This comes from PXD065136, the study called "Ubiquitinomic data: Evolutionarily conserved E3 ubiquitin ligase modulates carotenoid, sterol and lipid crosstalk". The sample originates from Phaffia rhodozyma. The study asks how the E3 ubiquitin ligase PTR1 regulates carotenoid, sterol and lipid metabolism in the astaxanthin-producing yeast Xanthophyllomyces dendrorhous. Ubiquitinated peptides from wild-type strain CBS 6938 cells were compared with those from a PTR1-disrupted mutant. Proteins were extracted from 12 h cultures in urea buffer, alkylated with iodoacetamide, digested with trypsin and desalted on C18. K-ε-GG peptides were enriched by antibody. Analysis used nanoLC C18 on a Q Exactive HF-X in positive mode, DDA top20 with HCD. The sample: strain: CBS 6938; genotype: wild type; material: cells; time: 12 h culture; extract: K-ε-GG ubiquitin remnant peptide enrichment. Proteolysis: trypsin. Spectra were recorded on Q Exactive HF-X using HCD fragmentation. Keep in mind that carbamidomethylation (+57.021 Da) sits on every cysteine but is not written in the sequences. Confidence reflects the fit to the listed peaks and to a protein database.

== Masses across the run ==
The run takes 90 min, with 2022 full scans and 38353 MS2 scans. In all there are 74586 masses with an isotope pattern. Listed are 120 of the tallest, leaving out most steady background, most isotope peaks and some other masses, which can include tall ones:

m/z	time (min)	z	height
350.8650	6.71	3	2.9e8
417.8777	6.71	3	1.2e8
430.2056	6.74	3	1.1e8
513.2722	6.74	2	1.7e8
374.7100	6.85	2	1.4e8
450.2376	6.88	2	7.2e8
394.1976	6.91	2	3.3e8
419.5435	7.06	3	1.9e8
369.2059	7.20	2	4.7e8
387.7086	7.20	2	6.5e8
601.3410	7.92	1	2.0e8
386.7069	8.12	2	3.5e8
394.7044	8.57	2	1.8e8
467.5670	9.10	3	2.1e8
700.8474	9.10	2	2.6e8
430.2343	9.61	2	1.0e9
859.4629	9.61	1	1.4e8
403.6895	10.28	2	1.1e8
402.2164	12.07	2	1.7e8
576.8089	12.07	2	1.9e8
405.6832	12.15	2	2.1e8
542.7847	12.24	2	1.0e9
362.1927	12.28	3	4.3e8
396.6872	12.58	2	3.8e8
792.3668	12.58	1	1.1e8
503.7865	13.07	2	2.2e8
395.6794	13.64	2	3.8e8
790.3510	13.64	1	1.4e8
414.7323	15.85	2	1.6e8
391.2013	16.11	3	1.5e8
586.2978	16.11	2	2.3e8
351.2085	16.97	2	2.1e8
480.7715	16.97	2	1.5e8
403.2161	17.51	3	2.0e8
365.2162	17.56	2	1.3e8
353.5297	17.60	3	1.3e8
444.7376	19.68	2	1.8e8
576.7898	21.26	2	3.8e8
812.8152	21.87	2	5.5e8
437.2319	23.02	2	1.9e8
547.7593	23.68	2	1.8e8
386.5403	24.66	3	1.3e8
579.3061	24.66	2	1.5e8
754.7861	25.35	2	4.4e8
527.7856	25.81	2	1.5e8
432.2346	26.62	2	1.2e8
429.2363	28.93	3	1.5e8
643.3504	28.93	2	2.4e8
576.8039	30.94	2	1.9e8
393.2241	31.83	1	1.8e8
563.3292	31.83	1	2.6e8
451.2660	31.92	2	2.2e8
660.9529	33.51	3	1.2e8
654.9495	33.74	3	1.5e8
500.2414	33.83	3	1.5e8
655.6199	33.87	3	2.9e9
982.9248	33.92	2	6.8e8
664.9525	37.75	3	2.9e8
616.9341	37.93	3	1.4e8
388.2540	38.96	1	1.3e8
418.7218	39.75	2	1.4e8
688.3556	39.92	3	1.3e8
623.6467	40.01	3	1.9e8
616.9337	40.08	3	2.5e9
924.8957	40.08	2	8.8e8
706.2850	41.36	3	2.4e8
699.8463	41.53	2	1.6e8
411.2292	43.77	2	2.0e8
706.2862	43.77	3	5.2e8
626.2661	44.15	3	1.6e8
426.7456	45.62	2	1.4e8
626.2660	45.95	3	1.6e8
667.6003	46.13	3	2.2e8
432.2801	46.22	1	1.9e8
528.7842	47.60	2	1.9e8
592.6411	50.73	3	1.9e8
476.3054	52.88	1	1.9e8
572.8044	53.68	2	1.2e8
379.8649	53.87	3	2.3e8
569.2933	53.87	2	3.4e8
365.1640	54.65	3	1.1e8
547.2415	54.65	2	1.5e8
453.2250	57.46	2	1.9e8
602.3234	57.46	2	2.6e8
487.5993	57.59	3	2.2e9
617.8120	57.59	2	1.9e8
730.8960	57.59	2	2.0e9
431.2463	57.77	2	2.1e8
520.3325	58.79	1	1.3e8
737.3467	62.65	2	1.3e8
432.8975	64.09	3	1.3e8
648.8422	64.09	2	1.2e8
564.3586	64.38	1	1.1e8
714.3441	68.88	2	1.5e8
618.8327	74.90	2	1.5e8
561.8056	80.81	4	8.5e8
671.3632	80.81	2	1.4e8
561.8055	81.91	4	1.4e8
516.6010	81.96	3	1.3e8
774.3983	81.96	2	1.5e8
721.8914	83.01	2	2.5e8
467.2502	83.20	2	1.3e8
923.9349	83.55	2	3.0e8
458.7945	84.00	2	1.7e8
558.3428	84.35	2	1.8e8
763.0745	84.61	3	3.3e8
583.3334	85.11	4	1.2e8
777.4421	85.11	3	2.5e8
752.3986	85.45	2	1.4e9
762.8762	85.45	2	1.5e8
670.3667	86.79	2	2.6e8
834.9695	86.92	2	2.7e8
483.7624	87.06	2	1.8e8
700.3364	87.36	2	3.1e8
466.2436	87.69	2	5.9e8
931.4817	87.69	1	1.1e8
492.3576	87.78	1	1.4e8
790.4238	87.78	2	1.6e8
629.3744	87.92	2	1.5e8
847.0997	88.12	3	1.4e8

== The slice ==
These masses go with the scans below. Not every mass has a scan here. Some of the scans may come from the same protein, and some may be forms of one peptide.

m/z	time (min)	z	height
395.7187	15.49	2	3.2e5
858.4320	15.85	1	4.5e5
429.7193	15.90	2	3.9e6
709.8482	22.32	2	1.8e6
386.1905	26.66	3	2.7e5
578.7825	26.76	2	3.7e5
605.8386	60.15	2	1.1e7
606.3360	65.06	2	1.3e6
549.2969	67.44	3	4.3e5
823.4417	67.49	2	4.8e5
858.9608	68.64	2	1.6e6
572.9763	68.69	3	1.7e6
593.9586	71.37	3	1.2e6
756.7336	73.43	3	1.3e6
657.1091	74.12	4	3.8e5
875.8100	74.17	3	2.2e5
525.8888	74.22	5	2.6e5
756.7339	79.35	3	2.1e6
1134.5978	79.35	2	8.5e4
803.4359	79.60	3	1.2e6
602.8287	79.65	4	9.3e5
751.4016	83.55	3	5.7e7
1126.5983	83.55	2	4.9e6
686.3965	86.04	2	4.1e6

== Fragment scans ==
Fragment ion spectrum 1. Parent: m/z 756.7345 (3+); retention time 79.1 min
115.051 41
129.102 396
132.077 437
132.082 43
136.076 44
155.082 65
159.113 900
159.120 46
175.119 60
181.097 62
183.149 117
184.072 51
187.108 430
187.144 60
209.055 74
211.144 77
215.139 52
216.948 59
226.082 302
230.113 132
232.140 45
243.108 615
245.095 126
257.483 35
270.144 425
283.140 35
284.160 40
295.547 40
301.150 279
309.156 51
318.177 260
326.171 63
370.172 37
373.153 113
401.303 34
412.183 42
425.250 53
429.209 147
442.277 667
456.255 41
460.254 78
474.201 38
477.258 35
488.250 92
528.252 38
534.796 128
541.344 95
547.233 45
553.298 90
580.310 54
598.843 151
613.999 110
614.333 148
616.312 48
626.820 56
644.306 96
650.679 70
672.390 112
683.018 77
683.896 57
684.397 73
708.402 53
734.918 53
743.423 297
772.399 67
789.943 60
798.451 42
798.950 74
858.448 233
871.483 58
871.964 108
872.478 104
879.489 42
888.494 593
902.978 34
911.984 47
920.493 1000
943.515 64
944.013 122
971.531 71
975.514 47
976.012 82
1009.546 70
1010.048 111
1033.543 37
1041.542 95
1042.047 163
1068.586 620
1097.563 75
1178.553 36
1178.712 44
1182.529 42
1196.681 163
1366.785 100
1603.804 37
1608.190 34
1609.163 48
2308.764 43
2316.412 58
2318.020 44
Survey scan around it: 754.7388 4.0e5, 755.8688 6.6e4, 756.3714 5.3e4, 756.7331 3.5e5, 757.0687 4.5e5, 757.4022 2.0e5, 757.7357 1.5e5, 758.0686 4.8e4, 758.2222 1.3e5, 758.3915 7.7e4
Ion assignments: 175.119 (y1), 232.140 (y2), 442.277 (y4), 541.344 (y5), 672.390 (y6), 743.423 (y7), 858.448 (y8), 971.531 (y9), 1068.586 (y10), 534.796 (y10^2+), 1196.681 (y11), 598.843 (y11^2+), 1366.785 (y13), 683.896 (y13^2+), 798.451 (y15^2+), 871.964 (y16^2+), 920.493 (y17^2+), 1041.542 (y19^2+), 187.108 (b2), 301.150 (b3), 429.209 (b4), 425.250 (y4-NH3), 789.943 (y15-NH3^2+), 888.494 (y17-CH4SO^2+), 911.984 (y17-NH3^2+), 975.514 (y18-H2O^2+), 976.012 (y18-NH3^2+), 1009.546 (y19-CH4SO^2+), 283.140 (b3-H2O), 412.183 (b4-NH3), 159.113 (a2), 183.149 (PI-CO internal), 211.144 (PI internal), 230.113 (QT internal), 243.108 (NQ internal), 245.095 (PM[Oxidation] internal), 326.171 (PID internal), 373.153 (QPM[Oxidation] internal), 474.201 (PM[Oxidation]QT internal), 644.306 (PM[Oxidation]QTGI internal), 684.397 (y13^2+ isotope), 798.950 (y15^2+ isotope), 1010.048 (y19-CH4SO^2+ isotope), 1042.047 (y19^2+ isotope)
Shortlist: {"SVNQPM[Oxidation]QTGIKPIDAMVPIGR": 0.99}
Source protein: ATP synthase subunit alpha (A0A0F7SX45, Phaffia rhodozyma)

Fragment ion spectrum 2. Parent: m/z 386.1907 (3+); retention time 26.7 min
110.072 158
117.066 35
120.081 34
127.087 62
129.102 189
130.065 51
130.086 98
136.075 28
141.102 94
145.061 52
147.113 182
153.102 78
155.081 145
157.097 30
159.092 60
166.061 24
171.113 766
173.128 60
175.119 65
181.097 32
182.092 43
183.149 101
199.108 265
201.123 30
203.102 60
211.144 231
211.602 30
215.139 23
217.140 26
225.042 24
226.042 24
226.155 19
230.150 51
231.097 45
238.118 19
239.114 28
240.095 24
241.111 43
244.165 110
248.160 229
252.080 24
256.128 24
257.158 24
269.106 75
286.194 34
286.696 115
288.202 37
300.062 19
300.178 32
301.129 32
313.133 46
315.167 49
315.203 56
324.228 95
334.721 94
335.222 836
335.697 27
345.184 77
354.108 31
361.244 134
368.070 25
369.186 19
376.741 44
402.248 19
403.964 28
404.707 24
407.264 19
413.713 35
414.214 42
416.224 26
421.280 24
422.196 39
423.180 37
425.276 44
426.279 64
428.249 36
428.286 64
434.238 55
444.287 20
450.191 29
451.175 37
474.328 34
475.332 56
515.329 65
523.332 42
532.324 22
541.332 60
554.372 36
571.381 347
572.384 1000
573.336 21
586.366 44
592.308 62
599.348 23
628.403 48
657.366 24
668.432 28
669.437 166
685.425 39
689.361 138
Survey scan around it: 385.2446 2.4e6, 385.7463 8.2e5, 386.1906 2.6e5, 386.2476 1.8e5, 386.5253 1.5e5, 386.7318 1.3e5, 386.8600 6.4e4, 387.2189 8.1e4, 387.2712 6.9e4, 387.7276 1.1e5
Ion assignments: 147.113 (y1), 248.160 (y2), 434.238 (y3), 592.308 (y5), 689.361 (y6), 345.184 (y6^2+), 413.713 (y7^2+), 129.102 (y1-H2O), 130.086 (y1-NH3), 230.150 (y2-H2O), 416.224 (y3-H2O), 404.707 (y7-H2O^2+), 182.092 (b2-H2O), 313.133 (b3-H2O), 450.191 (b4-H2O), 451.175 (b4-NH3), 110.072 (imm. H), 159.092 (imm. W)
Shortlist: {"QAMHPSAWTK": 0.99}
Source protein: Ribosomal protein L20, mitochondrial (A0A0F7SJE0, Phaffia rhodozyma)
Apparently also in the isolation window: SGSLLAPK, 2+, precursor 386.73. Ions: 145.061 (b2), 244.165 (y2), 315.203 (y3), 428.286 (y4), 628.403 (y6), 685.425 (y7)

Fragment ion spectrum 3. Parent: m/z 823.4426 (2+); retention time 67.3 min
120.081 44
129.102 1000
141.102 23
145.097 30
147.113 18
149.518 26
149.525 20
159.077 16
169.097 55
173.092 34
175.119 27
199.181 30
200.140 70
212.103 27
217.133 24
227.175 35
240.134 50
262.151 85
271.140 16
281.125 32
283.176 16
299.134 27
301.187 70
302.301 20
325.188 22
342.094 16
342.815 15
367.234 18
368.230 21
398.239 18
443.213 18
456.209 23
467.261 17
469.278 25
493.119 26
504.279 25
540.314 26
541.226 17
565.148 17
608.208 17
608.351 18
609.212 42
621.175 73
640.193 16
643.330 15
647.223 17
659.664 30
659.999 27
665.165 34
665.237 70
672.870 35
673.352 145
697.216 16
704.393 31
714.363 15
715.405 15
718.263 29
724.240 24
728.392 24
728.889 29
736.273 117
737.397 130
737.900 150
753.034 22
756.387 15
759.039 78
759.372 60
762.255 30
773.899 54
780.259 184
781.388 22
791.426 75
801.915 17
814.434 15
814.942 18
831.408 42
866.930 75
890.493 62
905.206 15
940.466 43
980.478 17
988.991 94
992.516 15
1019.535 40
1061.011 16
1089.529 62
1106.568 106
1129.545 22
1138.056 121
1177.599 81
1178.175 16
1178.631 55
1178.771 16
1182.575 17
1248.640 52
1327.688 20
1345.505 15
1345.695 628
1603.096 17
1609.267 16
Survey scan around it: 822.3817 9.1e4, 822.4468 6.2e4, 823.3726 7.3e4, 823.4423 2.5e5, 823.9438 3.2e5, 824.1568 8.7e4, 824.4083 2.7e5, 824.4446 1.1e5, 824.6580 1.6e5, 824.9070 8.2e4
Ion assignments: 175.119 (y1), 262.151 (y2), 504.279 (y4), 704.393 (y6), 791.426 (y7), 890.493 (y8), 1019.535 (y9), 1106.568 (y10), 1177.599 (y11), 1248.640 (y12), 1345.695 (y13), 673.352 (y13^2+), 737.397 (y14^2+), 173.092 (b2), 301.187 (b3), 398.239 (b4), 469.278 (b5), 540.314 (b6), 756.387 (b8), 1327.688 (y13-H2O), 728.392 (y14-H2O^2+), 728.889 (y14-NH3^2+), 283.176 (b3-H2O), 145.097 (a2), 814.434 (p-H2O^2+), 240.134 (PAA internal), 368.230 (AKPA internal), 456.209 (PAASE internal), 737.900 (y14^2+ isotope), 814.942 (p-H2O^2+ isotope)
Shortlist: {"TAKPAASEVSSILESR": 0.99}
Source protein: ATP synthase subunit alpha (A0A0F7SX45, Phaffia rhodozyma)

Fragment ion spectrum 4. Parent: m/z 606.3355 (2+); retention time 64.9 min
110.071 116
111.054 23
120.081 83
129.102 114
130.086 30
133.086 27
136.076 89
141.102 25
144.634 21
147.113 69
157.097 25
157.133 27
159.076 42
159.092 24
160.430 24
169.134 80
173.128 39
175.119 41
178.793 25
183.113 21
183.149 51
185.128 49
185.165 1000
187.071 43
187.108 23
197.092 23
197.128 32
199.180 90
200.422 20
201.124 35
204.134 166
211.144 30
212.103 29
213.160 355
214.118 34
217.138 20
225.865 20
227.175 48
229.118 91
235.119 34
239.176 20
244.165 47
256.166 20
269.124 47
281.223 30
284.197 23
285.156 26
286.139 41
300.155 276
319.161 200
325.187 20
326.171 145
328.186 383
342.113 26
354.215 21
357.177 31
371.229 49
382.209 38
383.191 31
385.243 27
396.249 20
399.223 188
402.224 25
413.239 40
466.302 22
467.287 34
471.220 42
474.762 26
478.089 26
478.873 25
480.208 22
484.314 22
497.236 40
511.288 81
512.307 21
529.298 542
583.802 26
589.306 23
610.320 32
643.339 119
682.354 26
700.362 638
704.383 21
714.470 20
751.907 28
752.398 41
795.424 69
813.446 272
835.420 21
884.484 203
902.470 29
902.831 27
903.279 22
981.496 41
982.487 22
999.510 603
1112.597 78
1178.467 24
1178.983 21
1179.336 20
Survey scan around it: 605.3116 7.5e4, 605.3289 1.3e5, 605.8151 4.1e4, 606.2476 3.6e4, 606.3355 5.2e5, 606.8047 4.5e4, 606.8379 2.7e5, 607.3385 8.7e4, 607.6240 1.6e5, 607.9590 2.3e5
Ion assignments: 147.113 (y1), 204.134 (y2), 319.161 (y3), 529.298 (y5), 643.339 (y6), 700.362 (y7), 813.446 (y8), 884.484 (y9), 999.510 (y10), 1112.597 (y11), 213.160 (b2), 328.186 (b3), 399.223 (b4), 512.307 (b5), 129.102 (y1-H2O), 130.086 (y1-NH3), 187.108 (y2-NH3), 511.288 (y5-H2O), 682.354 (y7-H2O), 981.496 (y10-H2O), 982.487 (y10-NH3), 185.165 (a2), 371.229 (a4), 484.314 (a5), 157.133 (AL-CO internal), 159.076 (DA-CO internal), 183.149 (PI-CO internal), 185.128 (AL internal), 187.071 (DA internal), 201.124 (LD-CO internal), 211.144 (PI internal), 212.103 (NP internal), 229.118 (LD internal), 269.124 (GNP internal), 285.156 (LGN internal), 286.139 (IDG internal), 300.155 (LDA internal), 325.187 (NPI internal), 326.171 (PID internal), 357.177 (DALG internal), 382.209 (LGNP internal), 383.191 (PIDG internal), 413.239 (LDAL internal)
Shortlist: {"VLDALGNPIDGK": 0.99}
Source protein: ATP synthase subunit alpha (A0A0F7SX45, Phaffia rhodozyma)

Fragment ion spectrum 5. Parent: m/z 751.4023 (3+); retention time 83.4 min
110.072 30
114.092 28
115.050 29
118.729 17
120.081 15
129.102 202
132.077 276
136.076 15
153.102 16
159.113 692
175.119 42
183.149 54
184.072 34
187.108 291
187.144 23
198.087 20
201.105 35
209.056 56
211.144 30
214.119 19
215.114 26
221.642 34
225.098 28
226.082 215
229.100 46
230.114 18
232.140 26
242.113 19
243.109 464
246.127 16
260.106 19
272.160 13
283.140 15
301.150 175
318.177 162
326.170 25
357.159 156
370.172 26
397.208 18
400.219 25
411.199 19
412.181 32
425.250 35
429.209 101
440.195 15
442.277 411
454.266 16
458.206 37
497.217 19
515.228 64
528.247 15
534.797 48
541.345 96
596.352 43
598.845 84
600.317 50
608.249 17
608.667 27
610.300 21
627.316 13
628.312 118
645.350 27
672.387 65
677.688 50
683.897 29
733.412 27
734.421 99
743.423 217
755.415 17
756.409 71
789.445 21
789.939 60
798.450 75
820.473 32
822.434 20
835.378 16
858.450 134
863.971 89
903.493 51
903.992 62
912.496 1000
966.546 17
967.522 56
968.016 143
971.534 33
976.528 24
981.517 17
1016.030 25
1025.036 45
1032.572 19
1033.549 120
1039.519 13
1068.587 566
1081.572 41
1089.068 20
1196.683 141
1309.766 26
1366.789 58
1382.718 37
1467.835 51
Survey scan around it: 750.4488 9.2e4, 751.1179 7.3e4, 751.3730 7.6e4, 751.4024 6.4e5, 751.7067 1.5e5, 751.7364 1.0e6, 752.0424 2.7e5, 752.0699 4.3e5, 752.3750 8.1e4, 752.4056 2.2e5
Relative to scan 1, this peptide measures about 16.00 Da lighter. Shared peaks include that scan's y9, y10, y10^2+, y11, y11^2+, y13, y13^2+ and y15^2+. Moved by the same mass, divided by the ion's charge: that scan's y16^2+ to 863.971, y17^2+ to 912.496, y19^2+ to 1033.549.
Ion assignments: 175.119 (y1), 232.140 (y2), 442.277 (y4), 221.642 (y4^2+), 541.345 (y5), 672.387 (y6), 743.423 (y7), 858.450 (y8), 971.534 (y9), 1068.587 (y10), 534.797 (y10^2+), 1196.683 (y11), 598.845 (y11^2+), 1309.766 (y12), 1366.789 (y13), 683.897 (y13^2+), 1467.835 (y14), 734.421 (y14^2+), 798.450 (y15^2+), 863.971 (y16^2+), 912.496 (y17^2+), 976.528 (y18^2+), 1033.549 (y19^2+), 187.108 (b2), 301.150 (b3), 429.209 (b4), 215.114 (y2-NH3), 425.250 (y4-NH3), 789.445 (y15-H2O^2+), 789.939 (y15-NH3^2+), 903.493 (y17-H2O^2+), 903.992 (y17-NH3^2+), 967.522 (y18-H2O^2+), 968.016 (y18-NH3^2+), 1025.036 (y19-NH3^2+), 283.140 (b3-H2O), 411.199 (b4-H2O), 412.181 (b4-NH3), 159.113 (a2), 183.149 (PI-CO internal), 201.105 (PM-CO internal), 211.144 (PI internal), 214.119 (VN internal), 229.100 (PM internal), 230.114 (QT internal), 243.109 (NQ internal), 260.106 (MQ internal), 272.160 (TGI internal), 326.170 (PID internal), 357.159 (QPM internal), 397.208 (PIDA internal), 400.219 (QTGI internal), 454.266 (KPID internal), 458.206 (PMQT internal), 515.228 (PMQTG internal), 528.247 (PIDAM internal), 627.316 (PIDAMV internal), 628.312 (PMQTGI internal)
Shortlist: {"SVNQPMQTGIKPIDAMVPIGR": 0.99}
Source protein: ATP synthase subunit alpha (A0A0F7SX45, Phaffia rhodozyma)

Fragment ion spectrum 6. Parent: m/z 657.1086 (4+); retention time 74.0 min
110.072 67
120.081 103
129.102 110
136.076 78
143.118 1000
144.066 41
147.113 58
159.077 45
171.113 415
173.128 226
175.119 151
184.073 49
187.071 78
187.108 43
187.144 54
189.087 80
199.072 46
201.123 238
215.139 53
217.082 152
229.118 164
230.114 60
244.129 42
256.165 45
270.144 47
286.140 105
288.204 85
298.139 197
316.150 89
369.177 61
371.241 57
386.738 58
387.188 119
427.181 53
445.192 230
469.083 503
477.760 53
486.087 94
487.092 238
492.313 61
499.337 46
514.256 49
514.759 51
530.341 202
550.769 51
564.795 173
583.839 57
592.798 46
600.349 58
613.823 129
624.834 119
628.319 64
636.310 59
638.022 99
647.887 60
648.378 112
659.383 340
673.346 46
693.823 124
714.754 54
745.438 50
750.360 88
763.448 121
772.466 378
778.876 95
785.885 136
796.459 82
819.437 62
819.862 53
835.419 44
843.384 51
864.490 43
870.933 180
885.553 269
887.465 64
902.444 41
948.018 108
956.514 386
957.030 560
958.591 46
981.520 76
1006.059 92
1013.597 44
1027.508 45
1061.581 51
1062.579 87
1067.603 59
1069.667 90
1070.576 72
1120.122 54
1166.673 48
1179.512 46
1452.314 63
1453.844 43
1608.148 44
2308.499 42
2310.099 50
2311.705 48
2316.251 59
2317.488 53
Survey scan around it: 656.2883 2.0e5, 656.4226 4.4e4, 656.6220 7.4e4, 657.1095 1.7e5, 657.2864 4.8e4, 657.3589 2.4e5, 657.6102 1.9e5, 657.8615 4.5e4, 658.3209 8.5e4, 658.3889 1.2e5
Ion assignments: 175.119 (y1), 288.204 (y2), 530.341 (y3), 659.383 (y4), 772.466 (y5), 386.738 (y5^2+), 885.553 (y6), 1069.667 (y8), 1453.844 (y11), 864.490 (y13^2+), 638.022 (y15^3+), 1006.059 (y16^2+), 1070.576 (y17^2+), 1120.122 (y18^2+), 171.113 (b2), 286.140 (b3), 387.188 (b4), 778.876 (b14^2+), 835.419 (b15^2+), 870.933 (b16^2+), 948.018 (y15-NH3^2+), 1061.581 (y17-H2O^2+), 369.177 (b4-H2O), 143.118 (a2), 173.128 (TV-CO internal), 189.087 (DT-CO internal), 199.072 (DT-H2O internal), 201.123 (TV internal), 217.082 (DT internal), 229.118 (VE internal), 298.139 (VDT-H2O internal), 316.150 (VDT internal), 445.192 (DTVE internal), 110.072 (imm. H)
Shortlist: {"AVDTVEVPSHHQQQLALLEK[GG]IR": 0.99}
Source protein: Uncharacterized protein (A0A0F7SSM6, Phaffia rhodozyma)

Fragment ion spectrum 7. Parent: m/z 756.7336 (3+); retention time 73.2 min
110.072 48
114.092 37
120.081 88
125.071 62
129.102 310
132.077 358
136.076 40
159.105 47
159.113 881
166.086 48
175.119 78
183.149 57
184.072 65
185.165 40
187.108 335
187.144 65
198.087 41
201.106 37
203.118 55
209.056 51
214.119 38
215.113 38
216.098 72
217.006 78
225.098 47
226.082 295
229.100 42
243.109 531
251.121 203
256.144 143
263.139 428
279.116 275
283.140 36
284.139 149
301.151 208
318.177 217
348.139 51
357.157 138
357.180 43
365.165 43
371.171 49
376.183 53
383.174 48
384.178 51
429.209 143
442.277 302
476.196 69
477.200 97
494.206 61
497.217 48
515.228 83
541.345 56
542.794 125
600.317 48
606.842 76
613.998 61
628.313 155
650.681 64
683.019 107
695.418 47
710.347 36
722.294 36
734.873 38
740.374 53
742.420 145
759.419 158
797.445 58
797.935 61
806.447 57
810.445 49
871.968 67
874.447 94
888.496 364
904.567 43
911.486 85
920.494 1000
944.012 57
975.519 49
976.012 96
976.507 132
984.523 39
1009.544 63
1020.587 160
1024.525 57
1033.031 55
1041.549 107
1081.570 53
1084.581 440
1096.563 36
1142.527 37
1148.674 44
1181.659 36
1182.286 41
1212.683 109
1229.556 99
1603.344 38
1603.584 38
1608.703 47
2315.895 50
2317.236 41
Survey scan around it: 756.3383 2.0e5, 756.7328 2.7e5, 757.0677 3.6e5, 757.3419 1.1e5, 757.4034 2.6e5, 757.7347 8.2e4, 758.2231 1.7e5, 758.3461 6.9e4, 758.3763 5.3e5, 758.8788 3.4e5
The same precursor as scan 1, but 6 min earlier. A modification may sit on another residue here, which would move the fragments between the two sites. Recurring here: scan 1's b3, b4, y1, y4, y5, y16^2+, y17^2+ and y19^2+.
Ion assignments: 175.119 (y1), 442.277 (y4), 541.345 (y5), 759.419 (y7), 874.447 (y8), 1084.581 (y10), 542.794 (y10^2+), 1212.683 (y11), 606.842 (y11^2+), 742.420 (y14^2+), 806.447 (y15^2+), 871.968 (y16^2+), 920.494 (y17^2+), 984.523 (y18^2+), 1041.549 (y19^2+), 187.108 (b2), 301.151 (b3), 429.209 (b4), 215.113 (y2-NH3), 695.418 (y7-CH4SO), 810.445 (y8-CH4SO), 1020.587 (y10-CH4SO), 1148.674 (y11-CH4SO), 797.445 (y15-H2O^2+), 797.935 (y15-NH3^2+), 888.496 (y17-CH4SO^2+), 911.486 (y17-H2O^2+), 975.519 (y18-H2O^2+), 976.012 (y18-NH3^2+), 1009.544 (y19-CH4SO^2+), 1033.031 (y19-NH3^2+), 283.140 (b3-H2O), 159.113 (a2), 201.106 (PM-CO internal), 214.119 (VN internal), 229.100 (PM internal), 243.109 (NQ internal), 357.157 (QPM internal), 515.228 (PMQTG internal), 628.313 (PMQTGI internal), 976.507 (y18-NH3^2+ isotope)
Shortlist: {"SVNQPMQTGIKPIDAM[Oxidation]VPIGR": 0.99}
Source protein: ATP synthase subunit alpha (A0A0F7SX45, Phaffia rhodozyma)

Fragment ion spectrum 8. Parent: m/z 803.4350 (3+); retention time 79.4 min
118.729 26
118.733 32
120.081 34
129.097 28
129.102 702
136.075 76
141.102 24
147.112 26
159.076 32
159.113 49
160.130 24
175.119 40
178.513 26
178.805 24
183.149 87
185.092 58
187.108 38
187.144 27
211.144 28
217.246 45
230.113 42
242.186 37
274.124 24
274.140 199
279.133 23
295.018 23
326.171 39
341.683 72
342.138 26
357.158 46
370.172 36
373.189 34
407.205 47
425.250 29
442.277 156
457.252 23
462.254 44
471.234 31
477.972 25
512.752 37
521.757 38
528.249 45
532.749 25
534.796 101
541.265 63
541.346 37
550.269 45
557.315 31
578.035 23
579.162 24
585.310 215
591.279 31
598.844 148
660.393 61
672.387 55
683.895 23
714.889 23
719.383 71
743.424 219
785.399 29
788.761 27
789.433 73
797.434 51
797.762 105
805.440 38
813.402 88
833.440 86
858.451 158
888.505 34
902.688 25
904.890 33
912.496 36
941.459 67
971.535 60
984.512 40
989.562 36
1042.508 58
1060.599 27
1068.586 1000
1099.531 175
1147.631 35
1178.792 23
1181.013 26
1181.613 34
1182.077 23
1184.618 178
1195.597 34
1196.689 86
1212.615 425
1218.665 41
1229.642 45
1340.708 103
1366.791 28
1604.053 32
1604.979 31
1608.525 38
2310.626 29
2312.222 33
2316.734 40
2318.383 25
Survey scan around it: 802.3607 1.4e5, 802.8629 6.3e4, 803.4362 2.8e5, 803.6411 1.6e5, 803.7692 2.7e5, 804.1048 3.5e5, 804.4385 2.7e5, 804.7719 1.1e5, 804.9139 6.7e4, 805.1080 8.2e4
Compared with scan 5, the neutral mass is about 156.10 Da heavier. Recurring here: scan 5's y9, y10, y10^2+, y11, y11^2+, y13, y13^2+ and y17^2+. Moved by the same mass: scan 5's b3 to 457.252 (b4 here), b4 to 585.310 (b5 here).
Ion assignments: 175.119 (y1), 442.277 (y4), 541.346 (y5), 672.387 (y6), 743.424 (y7), 858.451 (y8), 971.535 (y9), 1068.586 (y10), 534.796 (y10^2+), 1196.689 (y11), 598.844 (y11^2+), 1366.791 (y13), 683.895 (y13^2+), 912.496 (y17^2+), 457.252 (b4), 585.310 (b5), 341.683 (b6^2+), 813.402 (b7), 407.205 (b7^2+), 941.459 (b8), 471.234 (b8^2+), 1042.508 (b9), 521.757 (b9^2+), 1099.531 (b10), 550.269 (b10^2+), 1212.615 (b11), 1340.708 (b12), 719.383 (b13^2+), 833.440 (b15^2+), 425.250 (y4-NH3), 512.752 (b9-H2O^2+), 541.265 (b10-H2O^2+), 1195.597 (b11-NH3), 557.315 (a5), 1184.618 (a11), 797.434 (p-H2O^3+), 797.762 (p-NH3^3+), 159.076 (TG internal), 159.113 (SV-CO internal), 183.149 (PI-CO internal), 187.108 (SV internal), 211.144 (PI internal), 230.113 (QT internal), 242.186 (IK internal), 326.171 (PID internal), 357.158 (QPM internal), 528.249 (PIDAM internal)
Shortlist: {"RSVNQPMQTGIKPIDAMVPIGR": 0.99}
Source protein: ATP synthase subunit alpha (A0A0F7SX45, Phaffia rhodozyma)

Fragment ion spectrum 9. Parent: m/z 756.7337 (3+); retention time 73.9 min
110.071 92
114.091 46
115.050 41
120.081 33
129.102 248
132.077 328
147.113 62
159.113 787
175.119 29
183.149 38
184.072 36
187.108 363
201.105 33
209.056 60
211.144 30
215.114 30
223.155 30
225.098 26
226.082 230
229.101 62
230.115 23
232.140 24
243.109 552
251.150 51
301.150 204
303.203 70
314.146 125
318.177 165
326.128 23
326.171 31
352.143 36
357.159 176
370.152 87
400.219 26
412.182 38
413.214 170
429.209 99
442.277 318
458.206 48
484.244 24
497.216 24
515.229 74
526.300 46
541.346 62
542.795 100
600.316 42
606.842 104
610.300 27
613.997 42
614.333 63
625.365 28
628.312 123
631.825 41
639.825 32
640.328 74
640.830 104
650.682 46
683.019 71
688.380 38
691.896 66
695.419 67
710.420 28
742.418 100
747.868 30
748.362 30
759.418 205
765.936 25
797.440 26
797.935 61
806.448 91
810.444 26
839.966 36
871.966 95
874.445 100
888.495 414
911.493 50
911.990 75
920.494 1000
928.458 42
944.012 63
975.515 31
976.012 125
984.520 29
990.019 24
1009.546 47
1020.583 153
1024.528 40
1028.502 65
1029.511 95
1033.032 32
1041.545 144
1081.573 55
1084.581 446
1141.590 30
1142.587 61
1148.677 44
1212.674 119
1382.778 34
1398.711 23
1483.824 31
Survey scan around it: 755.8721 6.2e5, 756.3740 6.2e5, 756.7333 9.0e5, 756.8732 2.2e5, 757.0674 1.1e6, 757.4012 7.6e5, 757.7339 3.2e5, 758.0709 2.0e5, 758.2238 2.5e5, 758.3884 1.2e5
Same precursor as scan 7. Recurring here: that scan's y11, y11^2+, y14^2+, y15^2+, y16^2+, y17^2+, y18^2+ and y19^2+.
Ion assignments: 175.119 (y1), 232.140 (y2), 442.277 (y4), 541.346 (y5), 688.380 (y6), 759.418 (y7), 874.445 (y8), 1084.581 (y10), 542.795 (y10^2+), 1212.674 (y11), 606.842 (y11^2+), 1382.778 (y13), 691.896 (y13^2+), 1483.824 (y14), 742.418 (y14^2+), 806.448 (y15^2+), 871.966 (y16^2+), 920.494 (y17^2+), 984.520 (y18^2+), 1041.545 (y19^2+), 187.108 (b2), 301.150 (b3), 429.209 (b4), 215.114 (y2-NH3), 695.419 (y7-CH4SO), 810.444 (y8-CH4SO), 1020.583 (y10-CH4SO), 1148.677 (y11-CH4SO), 710.420 (y14-CH4SO^2+), 797.440 (y15-H2O^2+), 797.935 (y15-NH3^2+), 839.966 (y16-CH4SO^2+), 888.495 (y17-CH4SO^2+), 911.493 (y17-H2O^2+), 975.515 (y18-H2O^2+), 976.012 (y18-NH3^2+), 1009.546 (y19-CH4SO^2+), 1033.032 (y19-NH3^2+), 412.182 (b4-NH3), 159.113 (a2), 183.149 (PI-CO internal), 201.105 (PM-CO internal), 211.144 (PI internal), 229.101 (PM internal), 230.115 (QT internal), 243.109 (NQ internal), 326.171 (PID internal), 357.159 (QPM internal), 400.219 (QTGI internal), 458.206 (PMQT internal), 515.229 (PMQTG internal), 628.312 (PMQTGI internal), 911.990 (y17-H2O^2+ isotope)
Shortlist: {"SVNQPMQTGIKPIDAM[Oxidation]VPIGR": 0.99}
Source protein: ATP synthase subunit alpha (A0A0F7SX45, Phaffia rhodozyma)

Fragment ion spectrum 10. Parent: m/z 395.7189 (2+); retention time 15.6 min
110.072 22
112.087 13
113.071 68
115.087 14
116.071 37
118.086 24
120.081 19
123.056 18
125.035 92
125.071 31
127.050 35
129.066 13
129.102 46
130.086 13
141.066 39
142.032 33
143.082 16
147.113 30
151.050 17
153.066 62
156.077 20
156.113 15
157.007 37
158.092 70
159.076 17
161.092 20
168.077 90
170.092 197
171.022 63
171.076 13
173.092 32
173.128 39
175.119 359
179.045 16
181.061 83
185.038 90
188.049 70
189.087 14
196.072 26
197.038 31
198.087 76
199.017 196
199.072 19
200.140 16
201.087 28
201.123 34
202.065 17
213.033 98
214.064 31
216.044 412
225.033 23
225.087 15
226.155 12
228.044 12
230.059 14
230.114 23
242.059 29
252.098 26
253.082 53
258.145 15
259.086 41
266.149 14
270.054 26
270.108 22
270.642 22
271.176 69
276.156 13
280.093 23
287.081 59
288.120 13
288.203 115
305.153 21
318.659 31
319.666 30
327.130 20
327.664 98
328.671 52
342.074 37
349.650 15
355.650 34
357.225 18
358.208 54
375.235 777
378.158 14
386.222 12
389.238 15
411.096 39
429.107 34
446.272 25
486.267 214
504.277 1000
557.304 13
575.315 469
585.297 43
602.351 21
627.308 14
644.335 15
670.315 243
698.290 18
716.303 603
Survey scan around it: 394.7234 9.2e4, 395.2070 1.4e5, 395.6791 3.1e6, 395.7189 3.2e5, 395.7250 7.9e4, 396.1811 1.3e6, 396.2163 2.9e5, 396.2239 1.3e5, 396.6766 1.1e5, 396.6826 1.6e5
Ion assignments: 147.113 (y1), 276.156 (y2), 389.238 (y3), 602.351 (y5), 189.087 (b2), 129.102 (y1-H2O), 130.086 (y1-NH3), 258.145 (y2-H2O), 171.076 (b2-H2O), 161.092 (a2)
Shortlist: {"STNVLEK": 0.85}
Source protein: Ribosomal protein L20, mitochondrial (A0A0F7SJE0, Phaffia rhodozyma)

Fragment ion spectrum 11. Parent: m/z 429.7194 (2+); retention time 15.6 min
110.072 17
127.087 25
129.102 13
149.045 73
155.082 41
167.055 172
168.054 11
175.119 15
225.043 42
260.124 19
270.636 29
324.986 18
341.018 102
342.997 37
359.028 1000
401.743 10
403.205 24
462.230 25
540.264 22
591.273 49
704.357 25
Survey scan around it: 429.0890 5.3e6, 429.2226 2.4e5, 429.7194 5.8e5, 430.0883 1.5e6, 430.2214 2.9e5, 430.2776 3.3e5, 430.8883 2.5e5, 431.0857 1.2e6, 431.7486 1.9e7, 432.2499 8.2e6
Ion assignments: 175.119 (y1), 462.230 (y4), 591.273 (y5), 704.357 (y6), 155.082 (b2), 127.087 (a2)
Shortlist: {"GPIESAER": 0.90}
Source protein: ATP synthase subunit alpha (A0A0F7SX45, Phaffia rhodozyma)

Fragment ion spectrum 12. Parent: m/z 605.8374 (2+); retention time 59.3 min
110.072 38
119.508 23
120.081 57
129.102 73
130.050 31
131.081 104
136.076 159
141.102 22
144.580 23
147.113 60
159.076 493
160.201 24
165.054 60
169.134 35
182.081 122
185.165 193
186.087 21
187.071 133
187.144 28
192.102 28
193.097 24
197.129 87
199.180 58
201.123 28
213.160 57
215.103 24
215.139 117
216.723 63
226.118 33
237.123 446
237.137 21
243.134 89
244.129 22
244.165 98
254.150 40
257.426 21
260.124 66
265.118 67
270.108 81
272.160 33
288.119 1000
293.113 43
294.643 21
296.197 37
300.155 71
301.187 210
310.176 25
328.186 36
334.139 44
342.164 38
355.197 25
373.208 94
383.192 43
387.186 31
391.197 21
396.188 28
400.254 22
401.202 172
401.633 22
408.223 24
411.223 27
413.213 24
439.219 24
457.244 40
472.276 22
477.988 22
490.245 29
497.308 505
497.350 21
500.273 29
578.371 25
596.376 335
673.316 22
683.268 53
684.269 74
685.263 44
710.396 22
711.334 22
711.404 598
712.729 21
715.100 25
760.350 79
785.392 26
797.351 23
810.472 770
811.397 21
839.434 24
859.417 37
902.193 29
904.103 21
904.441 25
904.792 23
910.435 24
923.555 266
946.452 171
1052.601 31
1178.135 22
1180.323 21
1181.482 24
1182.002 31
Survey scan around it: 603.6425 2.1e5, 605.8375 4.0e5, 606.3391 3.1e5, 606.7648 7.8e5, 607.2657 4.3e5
Ion assignments: 147.113 (y1), 244.165 (y2), 301.187 (y3), 400.254 (y4), 497.308 (y5), 596.376 (y6), 711.404 (y7), 810.472 (y8), 923.555 (y9), 1052.601 (y10), 159.076 (b2), 288.119 (b3), 401.202 (b4), 500.273 (b5), 129.102 (y1-H2O), 270.108 (b3-H2O), 383.192 (b4-H2O), 131.081 (a2), 260.124 (a3), 373.208 (a4), 472.276 (a5), 169.134 (VP-CO internal), 185.165 (IV-CO internal), 187.071 (GE internal), 197.129 (VP internal), 213.160 (IV internal), 215.103 (VD internal), 215.139 (EI-CO internal), 243.134 (EI internal), 254.150 (PVG internal), 296.197 (VPV internal), 300.155 (GEI internal), 328.186 (IVD internal), 411.223 (VDVP internal)
Shortlist: {"TGEIVDVPVGPK": 0.99}
Source protein: ATP synthase subunit alpha (A0A0F7SX45, Phaffia rhodozyma)

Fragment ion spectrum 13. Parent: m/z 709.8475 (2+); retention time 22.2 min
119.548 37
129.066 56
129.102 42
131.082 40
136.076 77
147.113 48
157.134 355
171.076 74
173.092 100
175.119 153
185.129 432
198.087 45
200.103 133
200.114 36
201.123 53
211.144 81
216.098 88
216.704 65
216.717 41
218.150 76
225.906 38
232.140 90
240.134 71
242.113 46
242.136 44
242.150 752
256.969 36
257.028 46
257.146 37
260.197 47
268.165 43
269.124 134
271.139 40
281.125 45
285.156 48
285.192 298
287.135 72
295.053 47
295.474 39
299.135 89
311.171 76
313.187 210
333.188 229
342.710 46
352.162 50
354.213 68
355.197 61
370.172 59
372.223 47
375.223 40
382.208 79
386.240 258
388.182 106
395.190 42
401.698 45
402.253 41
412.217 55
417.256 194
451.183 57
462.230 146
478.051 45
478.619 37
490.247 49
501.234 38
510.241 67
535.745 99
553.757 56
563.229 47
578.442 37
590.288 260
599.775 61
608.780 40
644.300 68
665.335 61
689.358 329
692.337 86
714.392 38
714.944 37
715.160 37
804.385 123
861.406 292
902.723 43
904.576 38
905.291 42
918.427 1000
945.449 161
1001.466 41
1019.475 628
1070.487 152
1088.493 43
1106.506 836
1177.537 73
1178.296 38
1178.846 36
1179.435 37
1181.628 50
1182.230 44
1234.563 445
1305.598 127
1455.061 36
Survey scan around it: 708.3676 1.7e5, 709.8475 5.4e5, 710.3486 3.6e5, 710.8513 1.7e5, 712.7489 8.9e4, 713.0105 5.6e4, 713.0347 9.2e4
Ion assignments: 175.119 (y1), 232.140 (y2), 333.188 (y3), 462.230 (y4), 590.288 (y5), 689.358 (y6), 804.385 (y7), 861.406 (y8), 918.427 (y9), 1019.475 (y10), 510.241 (y10^2+), 1106.506 (y11), 553.757 (y11^2+), 1177.537 (y12), 1234.563 (y13), 1305.598 (y14), 185.129 (b2), 242.150 (b3), 313.187 (b4), 1001.466 (y10-H2O), 501.234 (y10-H2O^2+), 1088.493 (y11-H2O), 608.780 (y13-H2O^2+), 644.300 (y14-H2O^2+), 382.208 (b5-H2O), 157.134 (a2), 285.192 (a4), 129.066 (AG internal), 198.087 (GAS-H2O internal), 200.103 (AGA internal), 216.098 (GAS internal), 287.135 (AGAS internal)
Shortlist: {"IAGASTGGDVQETGR": 0.99}
Source protein: ATP synthase subunit alpha (A0A0F7SX45, Phaffia rhodozyma)

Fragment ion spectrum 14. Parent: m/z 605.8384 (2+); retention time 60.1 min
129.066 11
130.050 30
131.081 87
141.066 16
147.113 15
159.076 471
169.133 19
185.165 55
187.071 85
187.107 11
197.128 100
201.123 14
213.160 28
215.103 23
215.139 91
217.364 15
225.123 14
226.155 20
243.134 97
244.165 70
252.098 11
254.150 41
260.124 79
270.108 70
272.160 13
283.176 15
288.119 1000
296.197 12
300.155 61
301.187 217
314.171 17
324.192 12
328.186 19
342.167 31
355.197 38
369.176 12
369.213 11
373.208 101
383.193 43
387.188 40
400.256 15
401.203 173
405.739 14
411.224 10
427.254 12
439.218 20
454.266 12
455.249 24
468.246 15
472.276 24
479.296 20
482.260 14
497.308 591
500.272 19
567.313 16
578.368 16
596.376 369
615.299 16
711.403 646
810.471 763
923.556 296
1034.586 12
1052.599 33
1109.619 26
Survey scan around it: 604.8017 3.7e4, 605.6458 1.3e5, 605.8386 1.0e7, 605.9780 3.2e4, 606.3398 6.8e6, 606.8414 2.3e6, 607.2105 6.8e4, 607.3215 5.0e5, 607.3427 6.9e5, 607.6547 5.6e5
Same precursor as scan 12. Recurring here: scan 12's y3, y4, y5, y6, y7, y8, y9 and y10.
Ion assignments: 147.113 (y1), 244.165 (y2), 301.187 (y3), 400.256 (y4), 497.308 (y5), 596.376 (y6), 711.403 (y7), 810.471 (y8), 405.739 (y8^2+), 923.556 (y9), 1052.599 (y10), 1109.619 (y11), 159.076 (b2), 288.119 (b3), 401.203 (b4), 500.272 (b5), 615.299 (b6), 226.155 (y2-H2O), 283.176 (y3-H2O), 1034.586 (y10-H2O), 141.066 (b2-H2O), 270.108 (b3-H2O), 383.193 (b4-H2O), 482.260 (b5-H2O), 131.081 (a2), 260.124 (a3), 373.208 (a4), 472.276 (a5), 169.133 (VP-CO internal), 185.165 (IV-CO internal), 187.071 (GE internal), 187.107 (VD-CO internal), 197.128 (VP internal), 213.160 (IV internal), 215.103 (VD internal), 215.139 (EI-CO internal), 225.123 (EI-H2O internal), 243.134 (EI internal), 254.150 (PVG internal), 296.197 (VPV internal), 300.155 (GEI internal), 314.171 (VDV internal), 328.186 (IVD internal), 411.224 (VDVP internal), 427.254 (IVDV internal)
Shortlist: {"TGEIVDVPVGPK": 0.99}
Source protein: ATP synthase subunit alpha (A0A0F7SX45, Phaffia rhodozyma)

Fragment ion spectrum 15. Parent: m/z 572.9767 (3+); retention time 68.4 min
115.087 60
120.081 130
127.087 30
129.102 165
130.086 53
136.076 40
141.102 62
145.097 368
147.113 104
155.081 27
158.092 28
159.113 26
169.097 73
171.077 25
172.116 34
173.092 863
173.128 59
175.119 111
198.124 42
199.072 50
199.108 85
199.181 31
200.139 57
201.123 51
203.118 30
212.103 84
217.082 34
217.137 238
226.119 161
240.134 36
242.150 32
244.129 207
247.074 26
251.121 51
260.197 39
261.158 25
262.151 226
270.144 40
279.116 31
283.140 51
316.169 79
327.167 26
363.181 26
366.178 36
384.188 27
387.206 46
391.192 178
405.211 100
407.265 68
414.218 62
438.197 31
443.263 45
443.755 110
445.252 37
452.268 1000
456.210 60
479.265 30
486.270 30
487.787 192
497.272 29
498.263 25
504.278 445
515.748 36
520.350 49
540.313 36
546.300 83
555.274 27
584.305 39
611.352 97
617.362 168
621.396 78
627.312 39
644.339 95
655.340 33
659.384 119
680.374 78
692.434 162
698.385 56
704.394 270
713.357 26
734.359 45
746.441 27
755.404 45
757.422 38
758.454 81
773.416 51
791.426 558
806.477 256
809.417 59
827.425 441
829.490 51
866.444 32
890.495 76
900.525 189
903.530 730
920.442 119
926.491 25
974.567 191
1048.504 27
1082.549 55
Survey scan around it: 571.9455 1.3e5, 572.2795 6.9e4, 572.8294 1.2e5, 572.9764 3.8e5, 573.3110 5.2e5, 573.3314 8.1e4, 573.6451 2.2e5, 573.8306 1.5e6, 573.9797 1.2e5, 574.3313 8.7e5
Against scan 3, the neutral mass is about 71.04 Da heavier. Shared peaks include scan 3's y1, y2, y4, y6, y7 and y8. Shifted by that mass: scan 3's b2 to 244.129 (b3 here), b5 to 540.313 (b6 here), b6 to 611.352 (b7 here), b8 to 827.425 (b9 here).
Ion assignments: 175.119 (y1), 262.151 (y2), 391.192 (y3), 504.278 (y4), 617.362 (y5), 704.394 (y6), 791.426 (y7), 890.495 (y8), 173.092 (b2), 244.129 (b3), 540.313 (b6), 611.352 (b7), 698.385 (b8), 827.425 (b9), 414.218 (b9^2+), 926.491 (b10), 158.092 (y1-NH3), 486.270 (y4-H2O), 773.416 (y7-H2O), 155.081 (b2-H2O), 226.119 (b3-H2O), 680.374 (b8-H2O), 809.417 (b9-H2O), 405.211 (b9-H2O^2+), 498.263 (b11-H2O^2+), 1082.549 (b12-H2O), 145.097 (a2), 141.102 (PA-CO internal), 169.097 (PA internal), 173.128 (SI-CO internal), 199.072 (SE-H2O internal), 200.139 (AK internal), 201.123 (SI internal), 217.082 (SE internal), 240.134 (PAA internal), 327.167 (PAAS internal), 456.210 (PAASE internal), 555.274 (PAASEV internal)
Shortlist: {"ATAKPAASEVSSILESR": 0.99}
Source protein: ATP synthase subunit alpha (A0A0F7SX45, Phaffia rhodozyma)

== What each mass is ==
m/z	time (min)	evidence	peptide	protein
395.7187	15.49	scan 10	STNVLEK	Ribosomal protein L20, mitochondrial (A0A0F7SJE0)
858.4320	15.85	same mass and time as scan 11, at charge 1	GPIESAER	ATP synthase subunit alpha (A0A0F7SX45)
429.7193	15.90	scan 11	GPIESAER	ATP synthase subunit alpha (A0A0F7SX45)
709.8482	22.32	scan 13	IAGASTGGDVQETGR	ATP synthase subunit alpha (A0A0F7SX45)
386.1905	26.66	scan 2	QAMHPSAWTK	Ribosomal protein L20, mitochondrial (A0A0F7SJE0)
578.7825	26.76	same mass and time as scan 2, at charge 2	QAMHPSAWTK	Ribosomal protein L20, mitochondrial (A0A0F7SJE0)
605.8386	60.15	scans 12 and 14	TGEIVDVPVGPK	ATP synthase subunit alpha (A0A0F7SX45)
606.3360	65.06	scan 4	VLDALGNPIDGK	ATP synthase subunit alpha (A0A0F7SX45)
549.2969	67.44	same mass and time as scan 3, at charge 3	TAKPAASEVSSILESR	ATP synthase subunit alpha (A0A0F7SX45)
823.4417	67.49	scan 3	TAKPAASEVSSILESR	ATP synthase subunit alpha (A0A0F7SX45)
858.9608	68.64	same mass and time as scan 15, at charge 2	ATAKPAASEVSSILESR	ATP synthase subunit alpha (A0A0F7SX45)
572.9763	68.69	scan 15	ATAKPAASEVSSILESR	ATP synthase subunit alpha (A0A0F7SX45)
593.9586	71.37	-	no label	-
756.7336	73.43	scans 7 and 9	SVNQPMQTGIKPIDAM[Oxidation]VPIGR	ATP synthase subunit alpha (A0A0F7SX45)
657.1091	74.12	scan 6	AVDTVEVPSHHQQQLALLEK[GG]IR	Uncharacterized protein (A0A0F7SSM6)
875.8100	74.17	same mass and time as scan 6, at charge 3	AVDTVEVPSHHQQQLALLEK[GG]IR	Uncharacterized protein (A0A0F7SSM6)
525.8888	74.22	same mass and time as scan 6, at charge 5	AVDTVEVPSHHQQQLALLEK[GG]IR	Uncharacterized protein (A0A0F7SSM6)
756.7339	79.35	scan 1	SVNQPM[Oxidation]QTGIKPIDAMVPIGR	ATP synthase subunit alpha (A0A0F7SX45)
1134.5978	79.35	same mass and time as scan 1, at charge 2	SVNQPM[Oxidation]QTGIKPIDAMVPIGR	ATP synthase subunit alpha (A0A0F7SX45)
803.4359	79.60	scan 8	RSVNQPMQTGIKPIDAMVPIGR	ATP synthase subunit alpha (A0A0F7SX45)
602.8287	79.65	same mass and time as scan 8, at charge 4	RSVNQPMQTGIKPIDAMVPIGR	ATP synthase subunit alpha (A0A0F7SX45)
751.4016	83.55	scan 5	SVNQPMQTGIKPIDAMVPIGR	ATP synthase subunit alpha (A0A0F7SX45)
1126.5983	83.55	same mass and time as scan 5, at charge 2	SVNQPMQTGIKPIDAMVPIGR	ATP synthase subunit alpha (A0A0F7SX45)
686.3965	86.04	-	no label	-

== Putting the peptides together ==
- Scans 1, 3, 4, 5, 7, 8, 9, 11, 12, 13, 14 and 15: 8 peptides of ATP synthase subunit alpha (A0A0F7SX45, Phaffia rhodozyma). These scans cover residues 33-64, 125-136, 141-160 and 174-195 of its 544 residues.
- Scans 2 and 10: 2 peptides of Ribosomal protein L20, mitochondrial (A0A0F7SJE0, Phaffia rhodozyma). These scans cover residues 41-50 and 71-77 of its 200 residues.